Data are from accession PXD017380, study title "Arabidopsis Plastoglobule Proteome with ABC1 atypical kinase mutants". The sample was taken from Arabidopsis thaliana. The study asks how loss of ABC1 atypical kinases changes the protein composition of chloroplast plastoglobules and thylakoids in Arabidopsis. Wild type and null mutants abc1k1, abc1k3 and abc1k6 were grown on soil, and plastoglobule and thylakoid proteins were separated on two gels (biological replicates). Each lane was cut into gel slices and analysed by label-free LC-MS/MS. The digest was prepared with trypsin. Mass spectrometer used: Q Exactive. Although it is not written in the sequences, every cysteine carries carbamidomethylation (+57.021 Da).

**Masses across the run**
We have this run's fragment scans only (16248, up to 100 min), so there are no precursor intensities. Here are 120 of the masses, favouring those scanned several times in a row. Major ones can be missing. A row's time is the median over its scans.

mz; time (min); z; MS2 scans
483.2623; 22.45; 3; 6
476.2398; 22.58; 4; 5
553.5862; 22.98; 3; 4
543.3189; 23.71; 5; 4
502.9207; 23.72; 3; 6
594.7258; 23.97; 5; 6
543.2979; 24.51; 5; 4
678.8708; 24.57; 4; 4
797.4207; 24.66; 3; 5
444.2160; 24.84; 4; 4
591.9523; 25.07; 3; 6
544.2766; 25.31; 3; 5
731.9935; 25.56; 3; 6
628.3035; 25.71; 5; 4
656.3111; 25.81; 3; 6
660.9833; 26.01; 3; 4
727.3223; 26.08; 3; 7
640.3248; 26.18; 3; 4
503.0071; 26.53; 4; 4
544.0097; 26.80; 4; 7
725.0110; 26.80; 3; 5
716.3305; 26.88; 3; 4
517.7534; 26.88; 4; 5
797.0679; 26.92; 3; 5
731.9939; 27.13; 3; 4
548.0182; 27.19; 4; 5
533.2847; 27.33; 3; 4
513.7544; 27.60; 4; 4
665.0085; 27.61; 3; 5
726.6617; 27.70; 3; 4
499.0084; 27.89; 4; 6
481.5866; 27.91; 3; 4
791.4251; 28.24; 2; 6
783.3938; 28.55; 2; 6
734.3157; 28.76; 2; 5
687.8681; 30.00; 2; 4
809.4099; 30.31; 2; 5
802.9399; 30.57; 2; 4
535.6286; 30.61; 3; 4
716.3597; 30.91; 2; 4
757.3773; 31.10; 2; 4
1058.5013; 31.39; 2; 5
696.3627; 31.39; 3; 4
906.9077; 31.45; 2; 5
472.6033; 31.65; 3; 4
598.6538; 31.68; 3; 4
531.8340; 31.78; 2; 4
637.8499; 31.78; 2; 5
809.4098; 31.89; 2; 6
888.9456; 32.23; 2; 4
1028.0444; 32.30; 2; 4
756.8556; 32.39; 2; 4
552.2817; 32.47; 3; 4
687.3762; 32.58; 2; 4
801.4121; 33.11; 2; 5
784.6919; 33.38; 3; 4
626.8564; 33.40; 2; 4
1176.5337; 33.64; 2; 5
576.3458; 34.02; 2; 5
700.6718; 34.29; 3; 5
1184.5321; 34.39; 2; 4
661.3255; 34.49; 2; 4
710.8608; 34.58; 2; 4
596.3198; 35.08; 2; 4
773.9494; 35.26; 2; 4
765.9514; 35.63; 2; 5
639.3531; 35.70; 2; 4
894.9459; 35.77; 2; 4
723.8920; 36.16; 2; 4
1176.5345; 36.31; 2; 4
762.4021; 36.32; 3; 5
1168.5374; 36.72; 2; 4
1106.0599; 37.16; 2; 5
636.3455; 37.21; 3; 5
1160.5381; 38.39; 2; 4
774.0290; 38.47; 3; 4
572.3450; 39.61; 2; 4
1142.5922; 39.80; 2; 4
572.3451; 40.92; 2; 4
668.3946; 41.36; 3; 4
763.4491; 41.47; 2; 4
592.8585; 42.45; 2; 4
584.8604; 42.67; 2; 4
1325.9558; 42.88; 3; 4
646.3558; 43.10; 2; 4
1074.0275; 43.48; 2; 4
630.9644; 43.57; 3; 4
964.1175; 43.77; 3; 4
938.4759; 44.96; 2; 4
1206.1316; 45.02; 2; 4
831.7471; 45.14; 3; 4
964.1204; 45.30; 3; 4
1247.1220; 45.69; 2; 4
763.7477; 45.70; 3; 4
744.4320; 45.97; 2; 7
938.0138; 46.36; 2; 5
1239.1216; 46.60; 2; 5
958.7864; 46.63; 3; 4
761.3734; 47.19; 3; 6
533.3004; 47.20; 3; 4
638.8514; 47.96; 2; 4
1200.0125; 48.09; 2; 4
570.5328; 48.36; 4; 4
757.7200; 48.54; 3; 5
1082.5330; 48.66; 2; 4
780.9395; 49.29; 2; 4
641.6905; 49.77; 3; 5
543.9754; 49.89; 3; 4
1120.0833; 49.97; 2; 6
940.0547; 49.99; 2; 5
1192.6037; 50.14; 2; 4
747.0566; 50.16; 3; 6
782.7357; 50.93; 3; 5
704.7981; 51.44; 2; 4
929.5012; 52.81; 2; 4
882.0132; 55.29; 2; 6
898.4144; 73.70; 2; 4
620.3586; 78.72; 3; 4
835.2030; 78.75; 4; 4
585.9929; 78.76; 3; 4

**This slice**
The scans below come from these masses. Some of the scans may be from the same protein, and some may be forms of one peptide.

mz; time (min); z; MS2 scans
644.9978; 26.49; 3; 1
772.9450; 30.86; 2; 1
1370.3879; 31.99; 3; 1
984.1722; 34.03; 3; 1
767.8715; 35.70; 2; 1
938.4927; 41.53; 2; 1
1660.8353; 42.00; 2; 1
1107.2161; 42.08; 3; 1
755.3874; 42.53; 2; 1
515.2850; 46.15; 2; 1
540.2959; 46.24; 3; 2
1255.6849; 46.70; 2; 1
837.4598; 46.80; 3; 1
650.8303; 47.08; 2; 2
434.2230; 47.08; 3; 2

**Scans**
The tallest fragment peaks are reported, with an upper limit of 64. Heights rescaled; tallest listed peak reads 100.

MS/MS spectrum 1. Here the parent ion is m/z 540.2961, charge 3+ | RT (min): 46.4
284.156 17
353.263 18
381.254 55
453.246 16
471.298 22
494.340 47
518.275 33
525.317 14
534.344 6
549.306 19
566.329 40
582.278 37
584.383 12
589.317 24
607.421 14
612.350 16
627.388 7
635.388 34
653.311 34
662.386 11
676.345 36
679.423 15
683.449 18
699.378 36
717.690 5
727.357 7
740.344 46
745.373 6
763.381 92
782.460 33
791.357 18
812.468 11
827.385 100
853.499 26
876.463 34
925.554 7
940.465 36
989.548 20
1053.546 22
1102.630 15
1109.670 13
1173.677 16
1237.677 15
Candidate: ANPVALLLSSAM(ox)M(ox)LR
Estimated confidence: 0.99
Protein: hypothetical protein (AT9943_LOCUS17567, A0A7G2F3G0) (or a close relative)
Peak assignments:
284.156 17 ?
353.263 18 ?
381.254 55 int(PVAL)
453.246 16 b5
471.298 22 ?
494.340 47 ?
518.275 33 y9-H2O(2+)
525.317 14 ?
534.344 6 ?
549.306 19 b6-NH3
566.329 40 b6
582.278 37 y4
584.383 12 ?
589.317 24 y5-CH4SO
607.421 14 int(PVALLL)
612.350 16 ?
627.388 7 ?
635.388 34 ?
653.311 34 y5
662.386 11 b7-NH3
676.345 36 y6-CH4SO
679.423 15 b7
683.449 18 ?
699.378 36 ?
717.690 5 ?
727.357 7 ?
740.344 46 y6
745.373 6 ?
763.381 92 y7-CH4SO
782.460 33 ?
791.357 18 ?
812.468 11 ?
827.385 100 y7
853.499 26 ?
876.463 34 y8-CH4SO
925.554 7 ?
940.465 36 y8
989.548 20 y9-CH4SO
1053.546 22 y9
1102.630 15 y10-CH4SO
1109.670 13 ?
1173.677 16 y11-CH4SO
1237.677 15 y11

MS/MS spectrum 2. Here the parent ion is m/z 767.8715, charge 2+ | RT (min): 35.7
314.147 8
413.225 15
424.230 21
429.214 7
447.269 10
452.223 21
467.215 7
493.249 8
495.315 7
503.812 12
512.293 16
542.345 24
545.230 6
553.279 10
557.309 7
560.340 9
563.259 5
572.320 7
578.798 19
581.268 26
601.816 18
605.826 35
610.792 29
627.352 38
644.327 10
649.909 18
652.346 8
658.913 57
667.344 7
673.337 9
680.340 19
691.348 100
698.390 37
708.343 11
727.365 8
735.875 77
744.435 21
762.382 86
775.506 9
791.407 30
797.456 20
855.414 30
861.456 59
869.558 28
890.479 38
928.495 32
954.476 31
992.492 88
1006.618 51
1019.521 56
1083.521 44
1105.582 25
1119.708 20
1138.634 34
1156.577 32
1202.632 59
Candidate: GGSLHEVFSELM(ox)GR
Estimated confidence: 0.99
Protein: Pyruvate dehydrogenase E1 component subunit alpha-1, mitochondrial (E1 ALPHA, P52901)
Peak assignments:
314.147 8 ?
413.225 15 ?
424.230 21 a5
429.214 7 ?
447.269 10 ?
452.223 21 b5
467.215 7 ?
493.249 8 ?
495.315 7 ?
503.812 12 ?
512.293 16 ?
542.345 24 ?
545.230 6 ?
553.279 10 a6
557.309 7 y5-CH4SO
560.340 9 ?
563.259 5 b6-H2O
572.320 7 ?
578.798 19 b11(2+)
581.268 26 b6
601.816 18 ?
605.826 35 ?
610.792 29 y10(2+)
627.352 38 ?
644.327 10 ?
649.909 18 ?
652.346 8 a7
658.913 57 ?
667.344 7 y11(2+)
673.337 9 ?
680.340 19 b7
691.348 100 ?
698.390 37 ?
708.343 11 y6
727.365 8 ?
735.875 77 prec-CH4SO(2+)
744.435 21 ?
762.382 86 ?
775.506 9 ?
791.407 30 y7-CH4SO
797.456 20 ?
855.414 30 y7
861.456 59 ?
869.558 28 ?
890.479 38 y8-CH4SO
928.495 32 ?
954.476 31 y8
992.492 88 ?
1006.618 51 ?
1019.521 56 y9-CH4SO
1083.521 44 y9
1105.582 25 ?
1119.708 20 ?
1138.634 34 ?
1156.577 32 b11
1202.632 59 ?
Probable co-eluting peptide: ISMPIMVAPTAM(ox)QK (2+, m/z 767.40): 493.25 is y4; 691.35 is y6; 762.38 is y7; 861.46 is y8; 992.49 is y9; 1105.58 is y10; 1202.63 is y11

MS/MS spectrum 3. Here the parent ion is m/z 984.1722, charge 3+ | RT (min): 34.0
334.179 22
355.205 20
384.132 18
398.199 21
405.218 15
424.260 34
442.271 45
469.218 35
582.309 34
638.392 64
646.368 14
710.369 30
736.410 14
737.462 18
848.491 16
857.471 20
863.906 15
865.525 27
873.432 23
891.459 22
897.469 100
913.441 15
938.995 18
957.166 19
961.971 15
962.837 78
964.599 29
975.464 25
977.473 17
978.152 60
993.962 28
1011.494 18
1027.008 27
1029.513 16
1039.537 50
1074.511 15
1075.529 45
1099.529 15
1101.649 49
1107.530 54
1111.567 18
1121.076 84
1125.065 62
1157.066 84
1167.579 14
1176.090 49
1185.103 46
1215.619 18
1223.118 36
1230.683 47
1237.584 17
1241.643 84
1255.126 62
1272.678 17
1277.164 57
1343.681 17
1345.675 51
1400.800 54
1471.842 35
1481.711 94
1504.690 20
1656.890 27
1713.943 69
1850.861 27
Candidate: LM(ox)HALQYNSYGGGAAGLEHVQVPVPTPK
Estimated confidence: 0.99
Protein: Chloroplast envelope quinone oxidoreductase homolog (CEQORH, Q9SV68)
Peak assignments:
334.179 22 ?
355.205 20 ?
384.132 18 ?
398.199 21 ?
405.218 15 int(LQY)
424.260 34 y4-H2O
442.271 45 y4
469.218 35 b4
582.309 34 b5
638.392 64 y6
646.368 14 b6-CH4SO
710.369 30 b6
736.410 14 y14(2+)
737.462 18 y7
848.491 16 y8-NH3
857.471 20 y18(2+)
863.906 15 ?
865.525 27 y8
873.432 23 b7
891.459 22 ?
897.469 100 y26(3+)
913.441 15 ?
938.995 18 y19(2+)
957.166 19 ?
961.971 15 ?
962.837 78 prec-CH4SO(3+)
964.599 29 y9
975.464 25 ?
977.473 17 ?
978.152 60 prec-H2O(3+)
993.962 28 b19(2+)
1011.494 18 ?
1027.008 27 ?
1029.513 16 ?
1039.537 50 y21(2+)
1074.511 15 b9
1075.529 45 ?
1099.529 15 ?
1101.649 49 y10
1107.530 54 b21(2+)
1111.567 18 ?
1121.076 84 y22(2+)
1125.065 62 ?
1157.066 84 b22(2+)
1167.579 14 ?
1176.090 49 y23-H2O(2+)
1185.103 46 y23(2+)
1215.619 18 ?
1223.118 36 ?
1230.683 47 y11
1237.584 17 b10
1241.643 84 y24(2+)
1255.126 62 b24(2+)
1272.678 17 ?
1277.164 57 y25(2+)
1343.681 17 ?
1345.675 51 y26(2+)
1400.800 54 y13
1471.842 35 y14
1481.711 94 ?
1504.690 20 ?
1656.890 27 y17
1713.943 69 y18
1850.861 27 ?

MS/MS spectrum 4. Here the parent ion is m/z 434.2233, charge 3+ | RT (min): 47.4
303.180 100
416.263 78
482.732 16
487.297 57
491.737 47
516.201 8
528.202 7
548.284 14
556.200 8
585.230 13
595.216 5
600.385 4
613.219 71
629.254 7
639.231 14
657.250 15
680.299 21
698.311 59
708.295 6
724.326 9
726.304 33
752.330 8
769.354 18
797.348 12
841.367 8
Candidate: (pyro)-QQMQAMLAIQR
Estimated confidence: 0.90
Protein: Protein LNK2 (LNK2, F4JCX9)
Peak assignments:
303.180 100 y2
416.263 78 y3
482.732 16 ?
487.297 57 y4
491.737 47 ?
516.201 8 ?
528.202 7 ?
548.284 14 ?
556.200 8 ?
585.230 13 ?
595.216 5 ?
600.385 4 y5
613.219 71 ?
629.254 7 ?
639.231 14 ?
657.250 15 ?
680.299 21 ?
698.311 59 ?
708.295 6 ?
724.326 9 ?
726.304 33 ?
752.330 8 ?
769.354 18 ?
797.348 12 b7-NH3
841.367 8 ?

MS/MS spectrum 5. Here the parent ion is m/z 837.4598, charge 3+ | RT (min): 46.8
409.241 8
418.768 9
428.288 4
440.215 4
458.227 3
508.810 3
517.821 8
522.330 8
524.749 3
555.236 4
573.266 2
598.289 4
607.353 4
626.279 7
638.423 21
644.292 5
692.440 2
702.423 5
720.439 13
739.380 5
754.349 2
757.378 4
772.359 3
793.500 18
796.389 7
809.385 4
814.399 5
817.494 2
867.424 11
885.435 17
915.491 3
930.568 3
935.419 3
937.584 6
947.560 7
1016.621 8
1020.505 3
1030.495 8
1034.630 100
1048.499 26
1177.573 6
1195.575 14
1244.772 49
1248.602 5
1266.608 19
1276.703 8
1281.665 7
Candidate: EGSAIDALGAYFAPIPTPTPIIPAK
Estimated confidence: 0.99
Protein: Jacalin-related lectin 23 (JAL23, O80948)
Peak assignments:
409.241 8 ?
418.768 9 y8(2+)
428.288 4 y4
440.215 4 b5-H2O
458.227 3 b5
508.810 3 y10-H2O(2+)
517.821 8 y10(2+)
522.330 8 int(PTPII)
524.749 3 ?
555.236 4 ?
573.266 2 ?
598.289 4 ?
607.353 4 ?
626.279 7 b7-H2O
638.423 21 y6
644.292 5 b7
692.440 2 ?
702.423 5 ?
720.439 13 ?
739.380 5 ?
754.349 2 ?
757.378 4 b8
772.359 3 ?
793.500 18 ?
796.389 7 b9-H2O
809.385 4 ?
814.399 5 b9
817.494 2 ?
867.424 11 b10-H2O
885.435 17 b10
915.491 3 ?
930.568 3 ?
935.419 3 ?
937.584 6 y9
947.560 7 ?
1016.621 8 y10-H2O
1020.505 3 a11
1030.495 8 b11-H2O
1034.630 100 y10
1048.499 26 b11
1177.573 6 ?
1195.575 14 b12
1244.772 49 y12
1248.602 5 b13-H2O
1266.608 19 b13
1276.703 8 ?
1281.665 7 ?

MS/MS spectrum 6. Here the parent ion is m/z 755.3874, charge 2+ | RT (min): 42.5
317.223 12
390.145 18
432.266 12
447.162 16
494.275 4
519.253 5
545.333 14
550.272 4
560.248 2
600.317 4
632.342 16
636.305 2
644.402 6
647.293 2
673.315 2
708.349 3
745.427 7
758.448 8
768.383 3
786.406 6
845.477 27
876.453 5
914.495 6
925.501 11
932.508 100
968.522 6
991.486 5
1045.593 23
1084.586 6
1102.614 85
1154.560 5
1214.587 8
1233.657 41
Candidate: EFMGLSSNVLDGLK
Estimated confidence: 0.99
Protein: Membrane metalloprotease ARASP, chloroplastic (ARASP, O80885)
Peak assignments:
317.223 12 y3
390.145 18 b3-H2O
432.266 12 ?
447.162 16 ?
494.275 4 ?
519.253 5 ?
545.333 14 y5
550.272 4 ?
560.248 2 ?
600.317 4 ?
632.342 16 ?
636.305 2 ?
644.402 6 y6
647.293 2 b6-H2O
673.315 2 ?
708.349 3 ?
745.427 7 ?
758.448 8 y7
768.383 3 ?
786.406 6 ?
845.477 27 y8
876.453 5 ?
914.495 6 y9-H2O
925.501 11 ?
932.508 100 y9
968.522 6 ?
991.486 5 ?
1045.593 23 y10
1084.586 6 ?
1102.614 85 y11
1154.560 5 ?
1214.587 8 ?
1233.657 41 y12

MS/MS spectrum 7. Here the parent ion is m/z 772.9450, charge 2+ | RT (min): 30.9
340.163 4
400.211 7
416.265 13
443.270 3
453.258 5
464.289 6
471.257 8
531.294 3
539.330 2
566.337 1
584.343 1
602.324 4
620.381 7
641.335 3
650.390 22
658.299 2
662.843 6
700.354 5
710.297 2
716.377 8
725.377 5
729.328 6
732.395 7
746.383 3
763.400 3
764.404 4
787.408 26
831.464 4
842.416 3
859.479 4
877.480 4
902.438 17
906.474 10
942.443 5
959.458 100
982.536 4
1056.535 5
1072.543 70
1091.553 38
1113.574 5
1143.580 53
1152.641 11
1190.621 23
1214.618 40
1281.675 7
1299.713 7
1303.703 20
Candidate: KILVGQGNDGVAFVK
Estimated confidence: 0.99
Protein: Jacalin-related lectin 23 (JAL23, O80948)
Peak assignments:
340.163 4 ?
400.211 7 ?
416.265 13 ?
443.270 3 ?
453.258 5 ?
464.289 6 y4
471.257 8 ?
531.294 3 ?
539.330 2 ?
566.337 1 ?
584.343 1 ?
602.324 4 ?
620.381 7 y6
641.335 3 ?
650.390 22 ?
658.299 2 ?
662.843 6 ?
700.354 5 ?
710.297 2 ?
716.377 8 ?
725.377 5 ?
729.328 6 ?
732.395 7 ?
746.383 3 ?
763.400 3 ?
764.404 4 ?
787.408 26 ?
831.464 4 ?
842.416 3 ?
859.479 4 ?
877.480 4 ?
902.438 17 ?
906.474 10 y9
942.443 5 ?
959.458 100 ?
982.536 4 b10
1056.535 5 ?
1072.543 70 ?
1091.553 38 y11
1113.574 5 ?
1143.580 53 ?
1152.641 11 b12
1190.621 23 y12
1214.618 40 ?
1281.675 7 ?
1299.713 7 b13
1303.703 20 y13

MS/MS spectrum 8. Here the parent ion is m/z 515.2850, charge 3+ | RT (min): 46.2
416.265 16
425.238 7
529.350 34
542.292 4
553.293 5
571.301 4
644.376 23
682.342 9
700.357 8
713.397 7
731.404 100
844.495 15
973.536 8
Candidate: ESLLQEISDLQLR
Estimated confidence: 0.99
Protein: Protein disulfide isomerase pTAC5, chloroplastic (PTAC5, A1A6M1)
Peak assignments:
416.265 16 y3
425.238 7 b4-H2O
529.350 34 y4
542.292 4 y9-H2O(2+)
553.293 5 ?
571.301 4 ?
644.376 23 y5
682.342 9 b6-H2O
700.357 8 b6
713.397 7 y6-H2O
731.404 100 y6
844.495 15 y7
973.536 8 y8

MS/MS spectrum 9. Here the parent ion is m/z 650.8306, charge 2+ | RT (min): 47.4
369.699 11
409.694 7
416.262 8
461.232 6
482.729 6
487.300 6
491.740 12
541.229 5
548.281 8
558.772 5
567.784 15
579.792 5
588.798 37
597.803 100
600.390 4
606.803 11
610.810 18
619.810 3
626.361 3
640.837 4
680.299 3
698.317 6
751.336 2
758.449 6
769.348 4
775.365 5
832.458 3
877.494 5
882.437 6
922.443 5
Same neutral mass as scan 4, in a different charge state and at about the same time. Shared peaks include that scan's y3, y4 and y5.
Candidate: (pyro)-QQMQAMLAIQR
Estimated confidence: 0.90
Protein: Protein LNK2 (LNK2, F4JCX9)
Peak assignments:
369.699 11 ?
409.694 7 ?
416.262 8 y3
461.232 6 ?
482.729 6 ?
487.300 6 y4
491.740 12 ?
541.229 5 ?
548.281 8 ?
558.772 5 ?
567.784 15 ?
579.792 5 ?
588.798 37 ?
597.803 100 ?
600.390 4 y5
606.803 11 ?
610.810 18 ?
619.810 3 ?
626.361 3 ?
640.837 4 ?
680.299 3 ?
698.317 6 ?
751.336 2 ?
758.449 6 ?
769.348 4 ?
775.365 5 ?
832.458 3 ?
877.494 5 ?
882.437 6 ?
922.443 5 ?

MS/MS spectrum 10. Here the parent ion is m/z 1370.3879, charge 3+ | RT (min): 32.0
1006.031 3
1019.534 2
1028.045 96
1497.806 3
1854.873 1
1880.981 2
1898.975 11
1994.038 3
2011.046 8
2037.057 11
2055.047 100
Candidate: M(ox)VNFNSAVNILEVVQVSPPSSNSLTLPLTYFDLGWLK
Estimated confidence: 0.60
Alternative assignments: NLASNRQSSGDLLVLQLQELISLAYQISTIQFENM(ox)R (confidence 0.10); something unlisted (confidence 0.30)
Protein: Malonyl-CoA:anthocyanidin 5-O-glucoside-6''-O-malonyltransferase (5MAT, Q9LJB4), if the peptide is right
Peak assignments for the first candidate:
1006.031 3 ?
1019.534 2 y18-NH3(2+)
1028.045 96 y18(2+)
1497.806 3 ?
1854.873 1 ?
1880.981 2 y16
1898.975 11 ?
1994.038 3 ?
2011.046 8 ?
2037.057 11 b19-H2O
2055.047 100 b19

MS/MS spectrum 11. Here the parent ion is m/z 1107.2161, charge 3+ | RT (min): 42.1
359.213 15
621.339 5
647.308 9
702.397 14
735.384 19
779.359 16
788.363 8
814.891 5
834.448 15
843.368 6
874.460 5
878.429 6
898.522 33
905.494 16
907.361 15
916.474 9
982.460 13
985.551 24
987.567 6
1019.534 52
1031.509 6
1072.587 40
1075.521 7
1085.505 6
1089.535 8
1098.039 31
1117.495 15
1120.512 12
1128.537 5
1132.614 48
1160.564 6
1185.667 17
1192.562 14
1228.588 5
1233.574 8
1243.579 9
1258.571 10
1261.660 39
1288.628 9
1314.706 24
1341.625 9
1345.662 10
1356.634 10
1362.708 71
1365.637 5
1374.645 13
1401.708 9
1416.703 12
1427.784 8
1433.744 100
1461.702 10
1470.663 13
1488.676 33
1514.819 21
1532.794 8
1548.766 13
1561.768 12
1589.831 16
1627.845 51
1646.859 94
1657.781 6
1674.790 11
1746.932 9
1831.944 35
Candidate: AQQGEVAM(ox)EANLTEPGYSLELSSPVPIGYPR
Estimated confidence: 0.90
Protein: Outer envelope pore protein 37, chloroplastic (OEP37, O80565)
Peak assignments:
359.213 15 ?
621.339 5 ?
647.308 9 int(PGYSLE)
702.397 14 y6
735.384 19 ?
779.359 16 ?
788.363 8 ?
814.891 5 ?
834.448 15 ?
843.368 6 ?
874.460 5 ?
878.429 6 ?
898.522 33 y8
905.494 16 ?
907.361 15 ?
916.474 9 y17(2+)
982.460 13 ?
985.551 24 y9
987.567 6 ?
1019.534 52 ?
1031.509 6 y19(2+)
1072.587 40 y10
1075.521 7 ?
1085.505 6 ?
1089.535 8 ?
1098.039 31 ?
1117.495 15 ?
1120.512 12 ?
1128.537 5 ?
1132.614 48 ?
1160.564 6 ?
1185.667 17 y11
1192.562 14 ?
1228.588 5 ?
1233.574 8 ?
1243.579 9 ?
1258.571 10 b12
1261.660 39 ?
1288.628 9 ?
1314.706 24 y12
1341.625 9 b13-H2O
1345.662 10 y25-NH3(2+)
1356.634 10 ?
1362.708 71 ?
1365.637 5 ?
1374.645 13 ?
1401.708 9 ?
1416.703 12 ?
1427.784 8 y13
1433.744 100 ?
1461.702 10 ?
1470.663 13 b14-H2O
1488.676 33 b14
1514.819 21 y14
1532.794 8 ?
1548.766 13 ?
1561.768 12 ?
1589.831 16 ?
1627.845 51 ?
1646.859 94 ?
1657.781 6 ?
1674.790 11 ?
1746.932 9 ?
1831.944 35 y17
Probable co-eluting peptide: SAEYM(ox)THAPLGSLNSVGGVATEINAVNYVSPR (3+, m/z 1107.55): 621.34 is y5; 735.38 is y6; 834.45 is y7; 907.36 is b8; 1019.53 is y9; 1117.50 is b10; 1132.61 is y10; 1261.66 is y11; 1362.71 is y12; 1374.65 is b13; 1433.74 is y13; 1589.83 is y15; 1646.86 is y16; 1674.79 is b16

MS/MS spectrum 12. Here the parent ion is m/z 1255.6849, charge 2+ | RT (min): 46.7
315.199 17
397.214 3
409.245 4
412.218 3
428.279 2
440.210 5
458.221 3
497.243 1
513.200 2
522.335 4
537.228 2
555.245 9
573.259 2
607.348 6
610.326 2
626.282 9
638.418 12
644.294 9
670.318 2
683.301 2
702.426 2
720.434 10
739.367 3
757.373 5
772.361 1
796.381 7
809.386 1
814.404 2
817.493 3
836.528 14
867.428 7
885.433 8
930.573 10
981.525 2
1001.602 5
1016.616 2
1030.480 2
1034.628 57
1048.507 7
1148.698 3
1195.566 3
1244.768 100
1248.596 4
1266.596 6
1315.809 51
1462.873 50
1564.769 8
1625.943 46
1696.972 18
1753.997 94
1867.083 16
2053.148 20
The same neutral mass as scan 5, at another charge and at about the same time. The peaks in common include that scan's b10, b11, b12, b13, y4, y6, y10 and y12.
Candidate: EGSAIDALGAYFAPIPTPTPIIPAK
Estimated confidence: 0.99
Protein: Jacalin-related lectin 23 (JAL23, O80948)
Peak assignments:
315.199 17 y3
397.214 3 ?
409.245 4 int(PIPT)
412.218 3 ?
428.279 2 y4
440.210 5 b5-H2O
458.221 3 b5
497.243 1 ?
513.200 2 ?
522.335 4 int(PTPII)
537.228 2 ?
555.245 9 b6-H2O
573.259 2 b6
607.348 6 int(PIPTPT)
610.326 2 ?
626.282 9 b7-H2O
638.418 12 y6
644.294 9 b7
670.318 2 ?
683.301 2 ?
702.426 2 ?
720.434 10 ?
739.367 3 b8-H2O
757.373 5 b8
772.361 1 ?
796.381 7 b9-H2O
809.386 1 ?
814.404 2 b9
817.493 3 ?
836.528 14 y8
867.428 7 b10-H2O
885.433 8 b10
930.573 10 ?
981.525 2 ?
1001.602 5 ?
1016.616 2 y10-H2O
1030.480 2 b11-H2O
1034.628 57 y10
1048.507 7 b11
1148.698 3 ?
1195.566 3 b12
1244.768 100 y12
1248.596 4 b13-H2O
1266.596 6 b13
1315.809 51 y13
1462.873 50 y14
1564.769 8 ?
1625.943 46 y15
1696.972 18 y16
1753.997 94 y17
1867.083 16 y18
2053.148 20 y20

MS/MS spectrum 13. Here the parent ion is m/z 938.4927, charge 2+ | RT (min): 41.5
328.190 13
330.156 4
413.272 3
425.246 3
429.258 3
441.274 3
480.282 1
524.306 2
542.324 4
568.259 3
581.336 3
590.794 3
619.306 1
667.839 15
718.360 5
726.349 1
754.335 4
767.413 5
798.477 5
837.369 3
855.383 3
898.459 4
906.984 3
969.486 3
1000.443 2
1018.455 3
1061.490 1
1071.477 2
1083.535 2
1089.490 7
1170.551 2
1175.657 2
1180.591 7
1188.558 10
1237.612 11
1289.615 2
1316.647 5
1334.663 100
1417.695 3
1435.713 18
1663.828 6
Candidate: VIDITPGPNAMWTYAVK
Estimated confidence: 0.99
Protein: Chloroplast envelope quinone oxidoreductase homolog (CEQORH, Q9SV68)
Peak assignments:
328.190 13 b3
330.156 4 ?
413.272 3 ?
425.246 3 ?
429.258 3 ?
441.274 3 b4
480.282 1 y4
524.306 2 b5-H2O
542.324 4 b5
568.259 3 int(PGPNAM)
581.336 3 y5
590.794 3 y10(2+)
619.306 1 y11(2+)
667.839 15 y12(2+)
718.360 5 y13(2+)
726.349 1 ?
754.335 4 ?
767.413 5 y6
798.477 5 ?
837.369 3 ?
855.383 3 ?
898.459 4 y7
906.984 3 ?
969.486 3 y8
1000.443 2 ?
1018.455 3 ?
1061.490 1 ?
1071.477 2 ?
1083.535 2 y9
1089.490 7 ?
1170.551 2 ?
1175.657 2 ?
1180.591 7 y10
1188.558 10 ?
1237.612 11 y11
1289.615 2 ?
1316.647 5 y12-H2O
1334.663 100 y12
1417.695 3 y13-H2O
1435.713 18 y13
1663.828 6 y15

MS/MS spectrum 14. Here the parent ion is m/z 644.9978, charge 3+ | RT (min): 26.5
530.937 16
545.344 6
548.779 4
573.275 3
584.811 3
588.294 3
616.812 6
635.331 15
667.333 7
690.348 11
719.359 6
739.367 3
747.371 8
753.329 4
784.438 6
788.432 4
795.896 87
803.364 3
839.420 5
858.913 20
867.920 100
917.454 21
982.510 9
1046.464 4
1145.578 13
Candidate: VVGSPGGPHYGHQDLISGR
Estimated confidence: 0.99
Protein: Alpha/beta hydrolase family protein (At1g73750, A0A1P8AWG3)
Peak assignments:
530.937 16 ?
545.344 6 y5
548.779 4 ?
573.275 3 b12(2+)
584.811 3 ?
588.294 3 ?
616.812 6 ?
635.331 15 ?
667.333 7 ?
690.348 11 y12(2+)
719.359 6 ?
739.367 3 ?
747.371 8 y14(2+)
753.329 4 ?
784.438 6 ?
788.432 4 y7
795.896 87 y15(2+)
803.364 3 ?
839.420 5 y16(2+)
858.913 20 y17-H2O(2+)
867.920 100 y17(2+)
917.454 21 y18(2+)
982.510 9 y9
1046.464 4 ?
1145.578 13 y10

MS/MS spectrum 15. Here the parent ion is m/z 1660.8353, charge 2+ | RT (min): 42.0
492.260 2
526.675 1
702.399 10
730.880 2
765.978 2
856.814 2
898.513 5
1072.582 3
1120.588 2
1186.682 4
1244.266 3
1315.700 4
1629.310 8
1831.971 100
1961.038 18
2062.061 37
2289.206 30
Candidate: AQQGEVAM(ox)EANLTEPGYSLELSSPVPIGYPR isolated at M+1
Estimated confidence: 0.85
Alternative assignments: something unlisted (confidence 0.15)
Protein: Outer envelope pore protein 37, chloroplastic (OEP37, O80565)
Peak assignments:
492.260 2 y4
526.675 1 ?
702.399 10 y6
730.880 2 ?
765.978 2 ?
856.814 2 ?
898.513 5 y8
1072.582 3 y10
1120.588 2 ?
1186.682 4 ?
1244.266 3 ?
1315.700 4 ?
1629.310 8 ?
1831.971 100 y17
1961.038 18 y18
2062.061 37 y19
2289.206 30 y21

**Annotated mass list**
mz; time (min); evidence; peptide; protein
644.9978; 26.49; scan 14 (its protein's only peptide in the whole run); VVGSPGGPHYGHQDLISGR; Alpha/beta hydrolase family protein (A0A1P8AWG3) (rests on one peptide)
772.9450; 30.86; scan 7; KILVGQGNDGVAFVK; JAL23
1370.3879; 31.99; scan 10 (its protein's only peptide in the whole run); M(ox)VNFNSAVNILEVVQVSPPSSNSLTLPLTYFDLGWLK (uncertain); 5MAT, if the peptide is right (rests on one peptide)
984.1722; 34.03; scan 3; LM(ox)HALQYNSYGGGAAGLEHVQVPVPTPK; CEQORH
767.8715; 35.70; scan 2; GGSLHEVFSELM(ox)GR; E1 ALPHA
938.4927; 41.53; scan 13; VIDITPGPNAMWTYAVK; CEQORH
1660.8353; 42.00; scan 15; AQQGEVAM(ox)EANLTEPGYSLELSSPVPIGYPR isolated at M+1; OEP37
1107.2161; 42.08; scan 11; AQQGEVAM(ox)EANLTEPGYSLELSSPVPIGYPR; OEP37
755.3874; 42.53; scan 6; EFMGLSSNVLDGLK; ARASP
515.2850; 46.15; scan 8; ESLLQEISDLQLR; PTAC5
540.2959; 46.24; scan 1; ANPVALLLSSAM(ox)M(ox)LR; hypothetical protein (A0A7G2F3G0) (or a close relative)
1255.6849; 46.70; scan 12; EGSAIDALGAYFAPIPTPTPIIPAK; JAL23
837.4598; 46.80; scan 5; EGSAIDALGAYFAPIPTPTPIIPAK; JAL23
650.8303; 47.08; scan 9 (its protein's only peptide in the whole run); (pyro)-QQMQAMLAIQR; LNK2 (rests on one peptide)
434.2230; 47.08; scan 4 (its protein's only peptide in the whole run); (pyro)-QQMQAMLAIQR; LNK2 (rests on one peptide)

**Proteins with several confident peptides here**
- Scans 3 and 13: 2 peptides of Chloroplast envelope quinone oxidoreductase homolog (CEQORH, Q9SV68). These scans cover residues 5-32 and 247-263 of its 329 residues.
- Scans 5, 7 and 12: 2 peptides of Jacalin-related lectin 23 (JAL23, O80948). These scans cover residues 289-313 and 336-350 of its 459 residues.